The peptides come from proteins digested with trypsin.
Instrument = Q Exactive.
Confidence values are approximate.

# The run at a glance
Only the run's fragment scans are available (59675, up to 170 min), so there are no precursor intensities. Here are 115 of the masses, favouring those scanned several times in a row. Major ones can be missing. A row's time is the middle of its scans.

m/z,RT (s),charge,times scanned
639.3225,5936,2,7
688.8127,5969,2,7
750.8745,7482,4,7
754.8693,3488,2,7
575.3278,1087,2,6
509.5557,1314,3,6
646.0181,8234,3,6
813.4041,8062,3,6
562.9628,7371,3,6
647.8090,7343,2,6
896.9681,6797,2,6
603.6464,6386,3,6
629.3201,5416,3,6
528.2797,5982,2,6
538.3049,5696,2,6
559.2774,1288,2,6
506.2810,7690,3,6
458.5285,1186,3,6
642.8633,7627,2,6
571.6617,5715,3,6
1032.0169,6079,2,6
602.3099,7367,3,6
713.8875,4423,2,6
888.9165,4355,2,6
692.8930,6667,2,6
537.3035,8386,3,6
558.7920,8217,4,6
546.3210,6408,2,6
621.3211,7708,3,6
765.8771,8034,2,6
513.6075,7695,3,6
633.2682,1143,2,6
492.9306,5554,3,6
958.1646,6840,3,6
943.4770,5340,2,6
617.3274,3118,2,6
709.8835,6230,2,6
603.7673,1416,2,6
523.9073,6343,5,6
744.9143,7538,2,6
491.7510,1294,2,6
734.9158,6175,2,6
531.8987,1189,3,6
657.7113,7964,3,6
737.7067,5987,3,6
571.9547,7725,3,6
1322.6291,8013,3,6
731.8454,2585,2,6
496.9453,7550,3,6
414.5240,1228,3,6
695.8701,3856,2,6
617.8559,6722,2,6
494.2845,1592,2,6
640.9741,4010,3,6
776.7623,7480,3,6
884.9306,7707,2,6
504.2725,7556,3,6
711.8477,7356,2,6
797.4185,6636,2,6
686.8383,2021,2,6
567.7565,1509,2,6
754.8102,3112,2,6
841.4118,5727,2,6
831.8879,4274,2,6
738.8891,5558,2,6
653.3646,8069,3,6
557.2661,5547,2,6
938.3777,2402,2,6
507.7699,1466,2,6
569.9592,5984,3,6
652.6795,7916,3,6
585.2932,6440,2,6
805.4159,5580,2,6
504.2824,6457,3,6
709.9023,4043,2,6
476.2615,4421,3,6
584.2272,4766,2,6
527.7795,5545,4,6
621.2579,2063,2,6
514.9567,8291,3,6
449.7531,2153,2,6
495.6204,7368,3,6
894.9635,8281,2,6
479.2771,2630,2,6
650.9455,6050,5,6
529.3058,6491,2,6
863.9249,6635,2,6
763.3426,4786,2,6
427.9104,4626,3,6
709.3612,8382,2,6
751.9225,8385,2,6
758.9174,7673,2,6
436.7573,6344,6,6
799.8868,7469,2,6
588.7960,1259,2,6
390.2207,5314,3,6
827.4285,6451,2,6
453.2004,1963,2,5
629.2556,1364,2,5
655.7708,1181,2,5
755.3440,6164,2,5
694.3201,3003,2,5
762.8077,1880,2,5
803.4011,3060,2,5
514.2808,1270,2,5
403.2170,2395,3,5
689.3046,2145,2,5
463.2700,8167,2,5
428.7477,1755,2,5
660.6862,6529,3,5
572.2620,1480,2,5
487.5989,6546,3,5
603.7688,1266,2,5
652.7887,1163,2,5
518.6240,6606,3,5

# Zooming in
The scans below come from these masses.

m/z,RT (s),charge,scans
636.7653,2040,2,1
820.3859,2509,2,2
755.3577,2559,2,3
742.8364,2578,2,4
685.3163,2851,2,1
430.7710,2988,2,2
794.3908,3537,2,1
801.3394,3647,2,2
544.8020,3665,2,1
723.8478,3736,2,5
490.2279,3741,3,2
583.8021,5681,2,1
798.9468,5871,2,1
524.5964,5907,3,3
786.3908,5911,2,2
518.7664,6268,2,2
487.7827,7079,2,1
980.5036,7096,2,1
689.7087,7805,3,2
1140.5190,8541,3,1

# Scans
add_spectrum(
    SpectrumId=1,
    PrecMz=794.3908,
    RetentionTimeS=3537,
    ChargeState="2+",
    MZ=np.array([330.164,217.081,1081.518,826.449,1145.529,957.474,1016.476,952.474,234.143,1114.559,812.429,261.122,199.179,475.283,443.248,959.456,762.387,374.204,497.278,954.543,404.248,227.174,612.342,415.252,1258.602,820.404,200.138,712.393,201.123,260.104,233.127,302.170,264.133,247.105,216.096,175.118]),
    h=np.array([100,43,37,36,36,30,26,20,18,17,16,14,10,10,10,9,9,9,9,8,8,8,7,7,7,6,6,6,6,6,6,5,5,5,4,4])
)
First choice: TDLIEGM(ox)AEHAGISK (prob. 99%)
Annotated peaks: 199.179: internal-LI-CO, 201.123: internal-IS, 217.081: b2, 227.174: internal-LI, 234.143: y2, 302.170: a3, 330.164: b3, 404.248: y4, 415.252: a4, 443.248: b4, 475.283: y5, 612.342: y6, 762.387: prec-CH4SO^2, 812.429: y8, 952.474: y10-CH4SO, 959.456: y9, 1016.476: y10, 1081.518: y11-CH4SO, 1145.529: y11, 1258.602: y12

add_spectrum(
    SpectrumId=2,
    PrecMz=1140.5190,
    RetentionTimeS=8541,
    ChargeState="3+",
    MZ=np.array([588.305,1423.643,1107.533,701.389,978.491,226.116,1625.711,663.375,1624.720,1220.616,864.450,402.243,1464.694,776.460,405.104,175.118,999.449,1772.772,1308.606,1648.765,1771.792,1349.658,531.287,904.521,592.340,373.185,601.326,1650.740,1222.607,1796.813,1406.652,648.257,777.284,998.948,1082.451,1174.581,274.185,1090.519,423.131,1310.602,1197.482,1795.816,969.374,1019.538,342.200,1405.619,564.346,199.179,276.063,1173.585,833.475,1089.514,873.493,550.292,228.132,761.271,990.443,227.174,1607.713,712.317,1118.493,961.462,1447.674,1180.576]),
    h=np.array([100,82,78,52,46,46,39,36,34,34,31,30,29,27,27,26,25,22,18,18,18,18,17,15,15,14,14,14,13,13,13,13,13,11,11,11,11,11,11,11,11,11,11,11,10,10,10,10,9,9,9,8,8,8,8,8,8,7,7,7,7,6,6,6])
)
First choice: LLDLHALGAEC(cam)EDPQFC(cam)DEIENYLGDQVR (prob. 90%)
Annotated peaks: 175.118: y1, 199.179: a2, 227.174: b2, 274.185: y2, 342.200: b3, 373.185: internal-PQF, 402.243: y3, 405.104: internal-C(cam)ED, 423.131: internal-FC(cam)D, 564.346: a5, 592.340: b5, 663.375: b6, 776.460: b7, 777.284: internal-PQFC(cam)DE, 833.475: b8, 904.521: b9

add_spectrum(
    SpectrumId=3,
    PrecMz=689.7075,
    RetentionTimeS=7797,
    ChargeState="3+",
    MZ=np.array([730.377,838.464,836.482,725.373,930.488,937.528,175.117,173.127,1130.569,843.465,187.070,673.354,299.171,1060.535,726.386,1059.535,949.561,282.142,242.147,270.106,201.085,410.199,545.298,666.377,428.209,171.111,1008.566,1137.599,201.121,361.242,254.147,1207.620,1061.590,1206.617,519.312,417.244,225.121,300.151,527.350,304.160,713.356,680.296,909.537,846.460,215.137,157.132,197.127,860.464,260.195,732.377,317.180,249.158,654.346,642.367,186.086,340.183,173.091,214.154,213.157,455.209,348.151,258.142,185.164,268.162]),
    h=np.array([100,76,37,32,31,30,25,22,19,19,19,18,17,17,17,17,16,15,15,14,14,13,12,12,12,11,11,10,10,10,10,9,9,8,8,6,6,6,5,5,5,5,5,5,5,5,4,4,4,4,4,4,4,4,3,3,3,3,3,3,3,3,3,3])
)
First choice: KPELDAALVAESIGQQLER (prob. 99%)
Annotated peaks: 171.111: internal-VA, 173.091: internal-AE-CO, 173.127: internal-SI-CO, 175.117: y1, 185.164: internal-LV-CO, 186.086: internal-GQ, 187.070: internal-DA, 201.085: internal-AE, 201.121: internal-SI, 213.157: internal-LV, 214.154: internal-QL-CO, 242.147: internal-QL, 258.142: internal-SIG, 299.171: internal-IGQ, 300.151: internal-LDA, 304.160: y2, 340.183: internal-PEL, 417.244: y3, 455.209: internal-PELD, 545.298: y4, 654.346: b6, 673.354: y5, 713.356: y6-NH3, 725.373: b7, 730.377: y6, 838.464: b8, 843.465: y7, 909.537: a9, 930.488: y8, 937.528: b9, 1008.566: b10, 1059.535: y9, 1060.535: y9+i, 1130.569: y10, 1137.599: b11, 1206.617: b12-H2O, 1207.620: b12-NH3

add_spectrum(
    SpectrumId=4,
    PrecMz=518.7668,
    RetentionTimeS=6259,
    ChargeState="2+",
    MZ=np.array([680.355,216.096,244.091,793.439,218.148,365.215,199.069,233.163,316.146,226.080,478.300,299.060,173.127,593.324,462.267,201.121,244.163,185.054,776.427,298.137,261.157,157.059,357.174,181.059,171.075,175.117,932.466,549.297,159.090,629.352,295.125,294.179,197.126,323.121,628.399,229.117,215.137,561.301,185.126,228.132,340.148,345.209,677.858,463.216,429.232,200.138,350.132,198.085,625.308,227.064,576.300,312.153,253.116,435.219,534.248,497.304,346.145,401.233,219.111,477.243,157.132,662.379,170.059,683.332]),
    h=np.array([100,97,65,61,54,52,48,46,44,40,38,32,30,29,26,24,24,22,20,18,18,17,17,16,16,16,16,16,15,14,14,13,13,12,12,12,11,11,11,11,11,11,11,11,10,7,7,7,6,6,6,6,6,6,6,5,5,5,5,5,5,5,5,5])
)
First choice: DQLSDLAFK (prob. 95%)
Annotated peaks: 157.132: internal-LA-CO, 173.127: internal-LS-CO, 185.126: internal-LA, 201.121: internal-LS, 216.096: a2, 219.111: internal-AF, 226.080: b2-H2O, 227.064: b2-NH3, 229.117: internal-DL, 244.091: b2, 294.179: y2, 298.137: internal-LSD-H2O, 316.146: internal-LSD, 340.148: b3-NH3, 357.174: b3, 365.215: y3, 429.232: internal-LSDL, 478.300: y4, 576.300: y5-NH3, 593.324: y5, 680.355: y6, 793.439: y7

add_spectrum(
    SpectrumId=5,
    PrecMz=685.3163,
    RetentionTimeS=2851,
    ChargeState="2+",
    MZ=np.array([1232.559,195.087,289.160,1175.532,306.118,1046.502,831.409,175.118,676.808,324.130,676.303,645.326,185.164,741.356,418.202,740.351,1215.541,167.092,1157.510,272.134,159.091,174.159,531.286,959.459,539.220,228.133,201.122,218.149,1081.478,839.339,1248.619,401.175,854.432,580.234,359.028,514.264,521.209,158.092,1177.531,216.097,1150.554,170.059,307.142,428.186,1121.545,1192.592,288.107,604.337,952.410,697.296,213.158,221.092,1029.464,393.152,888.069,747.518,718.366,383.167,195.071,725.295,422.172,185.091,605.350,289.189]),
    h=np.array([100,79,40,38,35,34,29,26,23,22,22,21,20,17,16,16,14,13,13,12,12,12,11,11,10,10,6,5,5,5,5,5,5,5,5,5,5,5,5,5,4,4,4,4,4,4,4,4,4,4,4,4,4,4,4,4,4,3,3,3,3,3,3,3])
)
First choice: HGESQWNIENR (prob. 99%)
Annotated peaks: 158.092: y1-NH3, 159.091: W immonium, 167.092: a2, 175.118: y1, 195.087: b2, 216.097: internal-SQ, 228.133: internal-NI, 272.134: y2-NH3, 289.160: y2, 306.118: b3-H2O, 324.130: b3, 393.152: b4-H2O, 401.175: y3-NH3, 418.202: y3, 514.264: y4-NH3, 521.209: b5-H2O, 531.286: y4, 539.220: b5, 645.326: y5, 676.303: prec-H2O^2, 676.808: prec-NH3^2, 725.295: b6, 831.409: y6, 839.339: b7, 952.410: b8, 959.459: y7, 1029.464: y8-NH3, 1046.502: y8, 1081.478: b9, 1157.510: y9-H2O, 1175.532: y9, 1215.541: y10-NH3, 1232.559: y10

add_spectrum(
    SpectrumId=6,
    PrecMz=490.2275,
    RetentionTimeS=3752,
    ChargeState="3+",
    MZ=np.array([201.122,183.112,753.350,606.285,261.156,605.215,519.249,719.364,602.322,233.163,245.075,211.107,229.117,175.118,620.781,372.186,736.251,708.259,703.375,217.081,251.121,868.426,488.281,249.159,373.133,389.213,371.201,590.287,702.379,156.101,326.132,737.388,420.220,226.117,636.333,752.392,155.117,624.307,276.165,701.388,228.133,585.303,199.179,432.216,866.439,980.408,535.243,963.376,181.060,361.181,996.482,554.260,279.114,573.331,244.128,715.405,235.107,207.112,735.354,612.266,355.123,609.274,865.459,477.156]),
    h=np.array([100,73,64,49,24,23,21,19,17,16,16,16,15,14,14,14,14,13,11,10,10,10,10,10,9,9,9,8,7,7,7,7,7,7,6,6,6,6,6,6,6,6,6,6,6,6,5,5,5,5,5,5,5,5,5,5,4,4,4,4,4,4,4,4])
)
First choice: none found

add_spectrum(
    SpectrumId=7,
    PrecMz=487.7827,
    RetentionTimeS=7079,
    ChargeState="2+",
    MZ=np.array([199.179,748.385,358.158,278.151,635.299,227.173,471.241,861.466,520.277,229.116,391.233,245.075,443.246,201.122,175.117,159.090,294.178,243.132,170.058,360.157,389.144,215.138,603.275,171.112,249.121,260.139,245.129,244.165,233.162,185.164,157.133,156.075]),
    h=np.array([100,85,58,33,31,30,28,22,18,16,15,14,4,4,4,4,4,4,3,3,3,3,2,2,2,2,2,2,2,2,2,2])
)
First choice: ILLDEIMK (prob. 95%)
Annotated peaks: 199.179: a2, 201.122: internal-LD-CO, 215.138: internal-EI-CO, 227.173: b2, 229.116: internal-LD, 243.132: internal-EI, 245.075: internal-DE, 245.129: internal-IM, 260.139: y2-H2O, 278.151: y2, 358.158: internal-LDE, 391.233: y3, 471.241: internal-LLDE, 520.277: y4, 635.299: y5, 748.385: y6, 861.466: y7

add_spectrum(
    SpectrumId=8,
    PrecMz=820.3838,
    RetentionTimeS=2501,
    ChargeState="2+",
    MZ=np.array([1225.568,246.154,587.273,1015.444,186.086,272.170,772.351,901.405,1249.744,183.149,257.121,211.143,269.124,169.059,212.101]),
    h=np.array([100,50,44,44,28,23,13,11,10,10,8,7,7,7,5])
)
First choice: ANAGTPINENAPEDAR (prob. 99%)
Annotated peaks: 169.059: b2-NH3, 183.149: internal-PI-CO, 186.086: b2, 211.143: internal-PI, 246.154: y2, 257.121: b3, 587.273: y5, 772.351: y7, 901.405: y8, 1015.444: y9, 1225.568: y11

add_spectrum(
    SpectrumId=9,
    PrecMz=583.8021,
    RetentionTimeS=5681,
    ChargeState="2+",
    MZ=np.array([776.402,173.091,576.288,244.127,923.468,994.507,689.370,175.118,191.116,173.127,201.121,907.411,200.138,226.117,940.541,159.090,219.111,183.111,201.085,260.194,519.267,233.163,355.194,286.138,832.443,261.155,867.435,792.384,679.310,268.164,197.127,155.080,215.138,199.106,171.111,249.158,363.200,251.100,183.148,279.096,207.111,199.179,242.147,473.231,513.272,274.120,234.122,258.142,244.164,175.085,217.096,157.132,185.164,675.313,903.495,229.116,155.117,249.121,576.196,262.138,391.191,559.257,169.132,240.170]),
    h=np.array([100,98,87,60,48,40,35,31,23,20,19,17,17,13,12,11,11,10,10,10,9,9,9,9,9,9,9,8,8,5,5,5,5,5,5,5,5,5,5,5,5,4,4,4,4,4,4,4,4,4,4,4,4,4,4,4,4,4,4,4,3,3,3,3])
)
First choice: TAAFSIGCLQR (prob. 99%)
Annotated peaks: 155.080: b2-H2O, 171.111: internal-IG, 173.091: b2, 173.127: internal-SI-CO, 175.118: y1, 183.111: internal-SI-H2O, 191.116: internal-AF-CO, 201.121: internal-SI, 219.111: internal-AF, 226.117: b3-H2O, 242.147: internal-LQ, 244.127: b3, 258.142: internal-SIG, 274.120: internal-IGC, 363.200: a4, 391.191: b4, 519.267: y4, 559.257: y5-NH3, 576.288: y5, 689.370: y6, 776.402: y7, 923.468: y8, 994.507: y9

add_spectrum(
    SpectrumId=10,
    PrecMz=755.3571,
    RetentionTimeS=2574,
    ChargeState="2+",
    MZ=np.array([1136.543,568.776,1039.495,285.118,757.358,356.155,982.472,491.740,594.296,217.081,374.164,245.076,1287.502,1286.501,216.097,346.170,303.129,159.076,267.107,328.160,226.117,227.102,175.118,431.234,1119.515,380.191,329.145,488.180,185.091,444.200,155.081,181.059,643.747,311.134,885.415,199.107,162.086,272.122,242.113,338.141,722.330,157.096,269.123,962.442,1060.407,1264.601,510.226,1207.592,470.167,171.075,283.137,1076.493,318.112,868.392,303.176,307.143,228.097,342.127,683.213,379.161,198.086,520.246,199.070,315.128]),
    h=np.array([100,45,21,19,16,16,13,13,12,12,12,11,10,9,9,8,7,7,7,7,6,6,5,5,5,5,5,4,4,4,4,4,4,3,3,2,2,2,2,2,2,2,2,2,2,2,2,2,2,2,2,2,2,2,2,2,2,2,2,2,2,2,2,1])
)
First choice: SASGAPGPQYYQQR (prob. 99%)
Annotated peaks: 155.081: internal-PG, 159.076: b2, 175.118: y1, 198.086: internal-ASG-H2O, 216.097: internal-ASG, 226.117: internal-PQ, 228.097: b3-H2O, 283.137: internal-GPQ, 285.118: b4-H2O, 303.129: b4, 303.176: y2, 346.170: a5, 356.155: b5-H2O, 374.164: b5, 380.191: internal-PGPQ, 431.234: y3, 491.740: y7^2, 510.226: b7-H2O, 520.246: y8^2, 568.776: y9^2, 594.296: y4, 757.358: y5, 868.392: y6-NH3, 885.415: y6, 982.472: y7, 1039.495: y8, 1119.515: y9-NH3, 1136.543: y9, 1207.592: y10, 1264.601: y11

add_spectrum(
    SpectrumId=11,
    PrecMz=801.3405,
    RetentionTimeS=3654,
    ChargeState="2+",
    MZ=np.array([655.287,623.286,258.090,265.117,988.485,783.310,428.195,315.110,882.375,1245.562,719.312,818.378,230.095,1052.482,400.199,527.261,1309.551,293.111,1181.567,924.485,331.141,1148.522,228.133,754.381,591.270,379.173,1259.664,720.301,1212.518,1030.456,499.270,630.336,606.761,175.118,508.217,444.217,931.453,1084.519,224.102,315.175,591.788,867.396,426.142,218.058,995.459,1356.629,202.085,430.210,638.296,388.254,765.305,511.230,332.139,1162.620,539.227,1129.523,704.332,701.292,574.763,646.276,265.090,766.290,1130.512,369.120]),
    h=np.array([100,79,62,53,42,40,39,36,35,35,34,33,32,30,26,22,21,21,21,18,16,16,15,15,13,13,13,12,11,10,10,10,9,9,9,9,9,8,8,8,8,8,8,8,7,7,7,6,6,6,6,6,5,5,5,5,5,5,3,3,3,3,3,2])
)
First choice: YEPC(cam)GLVQM(ox)EGM(ox)R (prob. 99%)
Annotated peaks: 175.118: y1, 265.117: a2, 293.111: b2, 315.110: internal-PC(cam)G, 315.175: y3-CH4SO, 331.141: internal-C(cam)GL, 379.173: y3, 428.195: internal-PC(cam)GL, 430.210: internal-C(cam)GLV, 444.217: y4-CH4SO, 508.217: y4, 527.261: internal-PC(cam)GLV, 574.763: y10-CH4SO^2, 606.761: y10^2, 623.286: y11-CH4SO^2, 646.276: y11-H2O^2, 655.287: y11^2, 719.312: y6-CH4SO, 720.301: b6, 765.305: y6-H2O, 766.290: y6-NH3, 783.310: y6, 818.378: y7-CH4SO, 882.375: y7, 988.485: y9-CH4SO, 995.459: y8, 1030.456: b9-CH4SO, 1052.482: y9, 1212.518: y10, 1245.562: y11-CH4SO, 1309.551: y11

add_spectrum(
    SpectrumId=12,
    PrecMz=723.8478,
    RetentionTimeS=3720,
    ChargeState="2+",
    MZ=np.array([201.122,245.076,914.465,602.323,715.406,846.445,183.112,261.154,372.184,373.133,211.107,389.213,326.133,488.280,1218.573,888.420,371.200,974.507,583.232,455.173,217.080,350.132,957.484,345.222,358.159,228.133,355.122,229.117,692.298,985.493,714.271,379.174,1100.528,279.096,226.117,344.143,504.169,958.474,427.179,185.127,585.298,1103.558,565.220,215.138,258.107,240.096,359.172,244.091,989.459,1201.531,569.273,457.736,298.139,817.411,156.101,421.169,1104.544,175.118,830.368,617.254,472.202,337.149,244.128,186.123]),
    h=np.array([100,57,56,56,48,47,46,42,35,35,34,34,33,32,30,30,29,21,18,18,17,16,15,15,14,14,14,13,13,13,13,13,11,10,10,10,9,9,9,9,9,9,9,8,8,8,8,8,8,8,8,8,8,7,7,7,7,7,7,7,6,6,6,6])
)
First choice: EVDEQMLNVQNK (prob. 75%) or EVDEQMINVQNK (prob. 25%)
Annotated peaks, taking the likeliest candidate: 201.122: a2, 211.107: b2-H2O, 217.080: internal-DE-CO, 228.133: internal-LN, 229.117: b2, 240.096: internal-EQ-H2O, 244.128: y2-NH3, 245.076: internal-DE, 258.107: internal-EQ, 261.154: y2, 326.133: b3-H2O, 344.143: b3, 355.122: internal-DEQ-H2O, 359.172: internal-MLN, 371.200: y3-H2O, 372.184: y3-NH3, 373.133: internal-DEQ, 389.213: y3, 455.173: b4-H2O, 472.202: internal-VDEQ, 488.280: y4, 583.232: b5-H2O, 585.298: y5-NH3, 602.323: y5, 714.271: b6-H2O, 715.406: y6, 846.445: y7, 957.484: y8-NH3, 974.507: y8, 1218.573: y10

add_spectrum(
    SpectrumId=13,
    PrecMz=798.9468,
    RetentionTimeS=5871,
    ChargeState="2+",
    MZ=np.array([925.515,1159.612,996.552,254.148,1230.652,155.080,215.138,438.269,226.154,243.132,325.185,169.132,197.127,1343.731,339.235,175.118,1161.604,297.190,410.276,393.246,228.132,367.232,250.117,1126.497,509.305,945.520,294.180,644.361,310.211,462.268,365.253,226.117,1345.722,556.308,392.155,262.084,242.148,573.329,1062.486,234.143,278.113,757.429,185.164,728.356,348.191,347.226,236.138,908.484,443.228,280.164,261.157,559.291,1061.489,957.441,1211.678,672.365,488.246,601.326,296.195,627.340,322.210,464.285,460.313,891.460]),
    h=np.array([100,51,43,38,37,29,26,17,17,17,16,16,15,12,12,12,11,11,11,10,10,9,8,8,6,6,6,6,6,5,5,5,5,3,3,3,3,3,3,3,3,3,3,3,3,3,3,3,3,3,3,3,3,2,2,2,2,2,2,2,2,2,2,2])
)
First choice: GPVLAYAPAIQNNLR (prob. 99%)
Annotated peaks: 155.080: b2, 169.132: internal-PV-CO, 175.118: y1, 197.127: internal-PV, 226.154: a3, 228.132: internal-NL, 236.138: b3-H2O, 242.148: internal-IQ, 254.148: b3, 310.211: internal-PVL, 339.235: a4, 348.191: internal-LAY, 367.232: b4, 410.276: a5, 438.269: b5, 601.326: b6, 672.365: b7, 757.429: y6, 908.484: y8-NH3, 925.515: y8, 996.552: y9, 1159.612: y10, 1230.652: y11, 1343.731: y12

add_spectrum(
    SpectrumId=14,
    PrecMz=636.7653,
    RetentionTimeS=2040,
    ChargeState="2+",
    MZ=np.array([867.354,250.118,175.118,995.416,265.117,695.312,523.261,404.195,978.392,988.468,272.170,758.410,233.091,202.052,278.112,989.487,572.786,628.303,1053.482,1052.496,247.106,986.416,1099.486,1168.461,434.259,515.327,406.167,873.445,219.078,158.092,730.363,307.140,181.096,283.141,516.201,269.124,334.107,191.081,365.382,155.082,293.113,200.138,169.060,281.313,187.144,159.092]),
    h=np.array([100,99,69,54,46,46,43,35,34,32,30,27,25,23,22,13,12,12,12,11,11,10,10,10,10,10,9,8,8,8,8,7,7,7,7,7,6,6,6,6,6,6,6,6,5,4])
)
First choice: NYQGDGDSNFR (prob. 85%)
Annotated peaks: 158.092: y1-NH3, 175.118: y1, 250.118: a2, 278.112: b2, 406.167: b3, 523.261: y4, 695.312: y6, 867.354: y8, 978.392: y9-NH3, 995.416: y9

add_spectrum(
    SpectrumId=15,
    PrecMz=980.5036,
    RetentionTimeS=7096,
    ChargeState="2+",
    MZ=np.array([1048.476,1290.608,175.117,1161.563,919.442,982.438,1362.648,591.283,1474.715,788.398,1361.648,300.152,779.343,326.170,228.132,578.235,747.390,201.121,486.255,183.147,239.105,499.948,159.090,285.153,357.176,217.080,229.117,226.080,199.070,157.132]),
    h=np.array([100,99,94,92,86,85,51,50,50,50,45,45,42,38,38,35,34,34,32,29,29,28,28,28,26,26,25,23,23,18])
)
First choice: unknown

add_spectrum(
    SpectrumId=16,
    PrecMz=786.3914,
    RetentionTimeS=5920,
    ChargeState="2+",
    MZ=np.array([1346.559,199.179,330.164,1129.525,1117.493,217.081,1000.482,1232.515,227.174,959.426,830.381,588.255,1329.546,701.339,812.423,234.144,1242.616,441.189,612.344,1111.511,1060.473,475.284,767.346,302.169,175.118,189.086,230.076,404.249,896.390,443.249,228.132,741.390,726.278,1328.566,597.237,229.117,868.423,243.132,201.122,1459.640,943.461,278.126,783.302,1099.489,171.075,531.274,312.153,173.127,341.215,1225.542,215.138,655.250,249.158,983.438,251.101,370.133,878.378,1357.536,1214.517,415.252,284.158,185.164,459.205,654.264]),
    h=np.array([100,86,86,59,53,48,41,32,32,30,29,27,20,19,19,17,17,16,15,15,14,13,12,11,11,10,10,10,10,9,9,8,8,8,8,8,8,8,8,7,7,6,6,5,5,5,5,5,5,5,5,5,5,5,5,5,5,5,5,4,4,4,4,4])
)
Compared with scan 1, this peptide measures about 16.00 Da lighter. The peaks in common include scan 1's b2, b3, b4, y2, y4, y5, y6 and y8. Shifted by that mass: that scan's y9 to 943.461, y10 to 1000.482, y11 to 1129.525, y12 to 1242.616.
First choice: TDLIEGMAEHAGISK (prob. 99%)
Annotated peaks: 189.086: a2, 217.081: b2, 234.144: y2, 302.169: a3, 312.153: b3-H2O, 330.164: b3, 404.249: y4, 415.252: a4, 443.249: b4, 475.284: y5, 612.344: y6, 741.390: y7, 812.423: y8, 943.461: y9, 1000.482: y10, 1111.511: y11-H2O, 1129.525: y11, 1225.542: b12, 1242.616: y12

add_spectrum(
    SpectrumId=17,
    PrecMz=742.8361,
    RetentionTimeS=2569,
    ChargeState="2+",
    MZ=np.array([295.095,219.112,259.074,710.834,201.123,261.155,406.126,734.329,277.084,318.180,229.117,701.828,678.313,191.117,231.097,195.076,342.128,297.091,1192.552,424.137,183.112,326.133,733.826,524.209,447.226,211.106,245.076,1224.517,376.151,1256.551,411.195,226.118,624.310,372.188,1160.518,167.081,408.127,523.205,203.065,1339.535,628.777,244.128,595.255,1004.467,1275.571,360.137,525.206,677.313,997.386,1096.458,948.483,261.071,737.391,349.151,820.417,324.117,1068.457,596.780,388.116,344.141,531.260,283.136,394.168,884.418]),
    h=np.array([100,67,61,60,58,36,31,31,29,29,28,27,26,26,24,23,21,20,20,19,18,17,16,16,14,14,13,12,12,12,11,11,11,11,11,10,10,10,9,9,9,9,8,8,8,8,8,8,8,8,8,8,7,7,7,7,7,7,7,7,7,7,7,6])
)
First choice: no peptide assigned

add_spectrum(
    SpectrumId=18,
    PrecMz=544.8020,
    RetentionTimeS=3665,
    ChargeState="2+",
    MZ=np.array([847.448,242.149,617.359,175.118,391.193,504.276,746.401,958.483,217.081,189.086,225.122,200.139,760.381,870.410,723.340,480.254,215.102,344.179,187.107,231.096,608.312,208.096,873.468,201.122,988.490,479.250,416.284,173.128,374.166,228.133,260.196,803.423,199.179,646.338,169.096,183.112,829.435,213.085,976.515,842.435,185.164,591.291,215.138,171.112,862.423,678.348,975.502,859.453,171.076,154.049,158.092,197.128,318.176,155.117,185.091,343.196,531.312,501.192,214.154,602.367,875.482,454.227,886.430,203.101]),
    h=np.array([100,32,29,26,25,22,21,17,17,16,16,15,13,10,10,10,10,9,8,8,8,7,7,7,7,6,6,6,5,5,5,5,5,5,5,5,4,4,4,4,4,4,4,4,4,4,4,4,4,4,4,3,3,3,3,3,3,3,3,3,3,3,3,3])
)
First choice: LQTELISER (prob. 99%)
Annotated peaks: 158.092: y1-NH3, 173.128: internal-IS-CO, 175.118: y1, 183.112: internal-IS-H2O, 189.086: internal-SE-CO, 201.122: internal-IS, 203.101: internal-TE-CO, 213.085: internal-TE-H2O, 214.154: a2, 217.081: internal-SE, 225.122: b2-NH3, 231.096: internal-TE, 242.149: b2, 343.196: b3, 344.179: internal-TEL, 374.166: y3-NH3, 391.193: y3, 454.227: b4-H2O, 479.250: y8-H2O^2, 504.276: y4, 617.359: y5, 746.401: y6, 829.435: y7-H2O, 847.448: y7, 958.483: y8-NH3, 975.502: y8

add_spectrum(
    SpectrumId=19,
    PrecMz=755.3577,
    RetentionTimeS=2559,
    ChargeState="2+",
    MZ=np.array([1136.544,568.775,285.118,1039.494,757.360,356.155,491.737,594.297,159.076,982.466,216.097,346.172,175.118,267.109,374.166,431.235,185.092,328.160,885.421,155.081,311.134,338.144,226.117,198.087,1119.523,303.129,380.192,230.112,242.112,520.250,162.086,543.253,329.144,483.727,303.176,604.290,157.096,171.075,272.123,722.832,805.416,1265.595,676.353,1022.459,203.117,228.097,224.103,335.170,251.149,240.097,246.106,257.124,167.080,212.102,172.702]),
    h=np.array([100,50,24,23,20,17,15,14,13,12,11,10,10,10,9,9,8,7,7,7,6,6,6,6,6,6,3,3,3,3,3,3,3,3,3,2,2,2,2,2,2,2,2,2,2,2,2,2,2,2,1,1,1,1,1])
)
The same precursor as scan 10 and at about the same time. Shared peaks include that scan's y5, y6, y7, y7^2, y8, y8^2, y9 and y9^2.
First choice: SASGAPGPQYYQQR (prob. 99%)
Annotated peaks: 155.081: internal-PG, 159.076: b2, 175.118: y1, 198.087: internal-ASG-H2O, 216.097: internal-ASG, 226.117: internal-PQ, 228.097: b3-H2O, 246.106: b3, 257.124: internal-QQ, 285.118: b4-H2O, 303.129: b4, 303.176: y2, 346.172: a5, 356.155: b5-H2O, 374.166: b5, 380.192: internal-PGPQ, 431.235: y3, 491.737: y7^2, 520.250: y8^2, 543.253: internal-PGPQY, 568.775: y9^2, 594.297: y4, 604.290: y10^2, 757.360: y5, 885.421: y6, 982.466: y7, 1022.459: y8-NH3, 1039.494: y8, 1119.523: y9-NH3, 1136.544: y9

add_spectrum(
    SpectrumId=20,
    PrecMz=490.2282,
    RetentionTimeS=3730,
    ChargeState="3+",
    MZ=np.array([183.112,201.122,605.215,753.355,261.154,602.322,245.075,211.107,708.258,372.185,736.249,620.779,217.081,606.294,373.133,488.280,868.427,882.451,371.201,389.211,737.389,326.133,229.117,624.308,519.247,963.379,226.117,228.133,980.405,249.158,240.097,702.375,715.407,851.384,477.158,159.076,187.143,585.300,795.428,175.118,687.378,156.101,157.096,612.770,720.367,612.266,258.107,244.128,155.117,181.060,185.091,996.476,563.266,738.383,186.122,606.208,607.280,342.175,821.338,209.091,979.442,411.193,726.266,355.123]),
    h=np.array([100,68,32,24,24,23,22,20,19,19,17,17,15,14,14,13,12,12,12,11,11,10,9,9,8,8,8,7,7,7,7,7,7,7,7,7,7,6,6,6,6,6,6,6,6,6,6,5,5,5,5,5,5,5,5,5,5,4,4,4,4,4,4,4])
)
First choice: not identified

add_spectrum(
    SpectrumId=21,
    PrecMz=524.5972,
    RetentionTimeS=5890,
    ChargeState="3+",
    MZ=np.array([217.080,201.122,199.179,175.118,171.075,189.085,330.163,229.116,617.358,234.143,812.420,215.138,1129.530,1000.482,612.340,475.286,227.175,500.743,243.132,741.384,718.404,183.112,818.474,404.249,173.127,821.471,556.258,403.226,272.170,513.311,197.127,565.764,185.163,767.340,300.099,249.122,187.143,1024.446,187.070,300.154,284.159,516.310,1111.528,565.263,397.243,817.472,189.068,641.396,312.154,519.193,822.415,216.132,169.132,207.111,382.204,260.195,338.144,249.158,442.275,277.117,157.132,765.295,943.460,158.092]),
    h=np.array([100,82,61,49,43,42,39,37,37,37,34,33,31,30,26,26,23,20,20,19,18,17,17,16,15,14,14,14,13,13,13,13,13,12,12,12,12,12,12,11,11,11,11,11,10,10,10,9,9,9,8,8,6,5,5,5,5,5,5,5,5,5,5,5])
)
The same neutral mass as scan 16, in a different charge state. Shared peaks include that scan's y4, y5, y6, y7, y8, y9, y10 and y11.
First choice: TDLIEGMAEHAGISK (prob. 99%)
Annotated peaks: 189.085: a2, 216.132: y2-H2O, 217.080: b2, 234.143: y2, 300.154: internal-IEG, 312.154: b3-H2O, 330.163: b3, 338.144: internal-AEH, 404.249: y4, 475.286: y5, 500.743: y10^2, 556.258: y11-H2O^2, 565.263: y11^2, 565.764: y11^2+i, 612.340: y6, 741.384: y7, 812.420: y8, 943.460: y9, 1000.482: y10, 1111.528: y11-H2O, 1129.530: y11

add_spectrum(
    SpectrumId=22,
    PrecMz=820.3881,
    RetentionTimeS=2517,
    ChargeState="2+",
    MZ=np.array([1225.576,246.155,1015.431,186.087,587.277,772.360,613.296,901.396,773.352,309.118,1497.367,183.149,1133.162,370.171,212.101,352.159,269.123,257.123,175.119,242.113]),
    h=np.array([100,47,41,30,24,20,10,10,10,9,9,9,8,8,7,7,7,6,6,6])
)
Same precursor as scan 8 and at about the same time. Shared peaks include scan 8's b2, b3, y2, y5, y7, y8, y9 and y11.
First choice: ANAGTPINENAPEDAR (prob. 99%)
Annotated peaks: 175.119: y1, 186.087: b2, 246.155: y2, 257.123: b3, 587.277: y5, 613.296: y11^2, 772.360: y7, 901.396: y8, 1015.431: y9, 1225.576: y11

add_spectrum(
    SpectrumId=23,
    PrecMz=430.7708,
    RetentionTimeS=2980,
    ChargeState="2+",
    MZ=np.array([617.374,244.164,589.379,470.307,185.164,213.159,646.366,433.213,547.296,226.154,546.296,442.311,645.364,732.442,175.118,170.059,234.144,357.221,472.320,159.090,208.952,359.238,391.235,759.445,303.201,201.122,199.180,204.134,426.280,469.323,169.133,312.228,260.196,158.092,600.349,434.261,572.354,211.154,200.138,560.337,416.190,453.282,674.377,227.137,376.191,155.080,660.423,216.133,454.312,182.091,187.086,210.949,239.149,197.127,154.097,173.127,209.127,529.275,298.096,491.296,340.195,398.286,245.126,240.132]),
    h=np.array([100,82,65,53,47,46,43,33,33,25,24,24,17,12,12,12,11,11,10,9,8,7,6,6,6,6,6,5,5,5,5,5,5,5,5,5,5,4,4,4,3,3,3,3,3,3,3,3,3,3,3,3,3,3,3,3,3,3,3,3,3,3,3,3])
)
First choice: none found

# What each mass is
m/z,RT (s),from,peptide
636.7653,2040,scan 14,NYQGDGDSNFR
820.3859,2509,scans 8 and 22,ANAGTPINENAPEDAR
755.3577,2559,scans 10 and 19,SASGAPGPQYYQQR
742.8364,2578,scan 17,not assigned
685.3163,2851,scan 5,HGESQWNIENR
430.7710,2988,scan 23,not assigned
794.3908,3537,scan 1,TDLIEGM(ox)AEHAGISK
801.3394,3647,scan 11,YEPC(cam)GLVQM(ox)EGM(ox)R
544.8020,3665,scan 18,LQTELISER
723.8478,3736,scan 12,EVDEQMLNVQNK (I or L uncertain)
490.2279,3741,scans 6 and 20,not assigned
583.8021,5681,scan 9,TAAFSIGCLQR
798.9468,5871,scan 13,GPVLAYAPAIQNNLR
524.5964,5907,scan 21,TDLIEGMAEHAGISK
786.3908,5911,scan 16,TDLIEGMAEHAGISK
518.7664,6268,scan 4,DQLSDLAFK
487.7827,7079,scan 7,ILLDEIMK
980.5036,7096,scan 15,not assigned
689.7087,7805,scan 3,KPELDAALVAESIGQQLER
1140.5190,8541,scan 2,LLDLHALGAEC(cam)EDPQFC(cam)DEIENYLGDQVR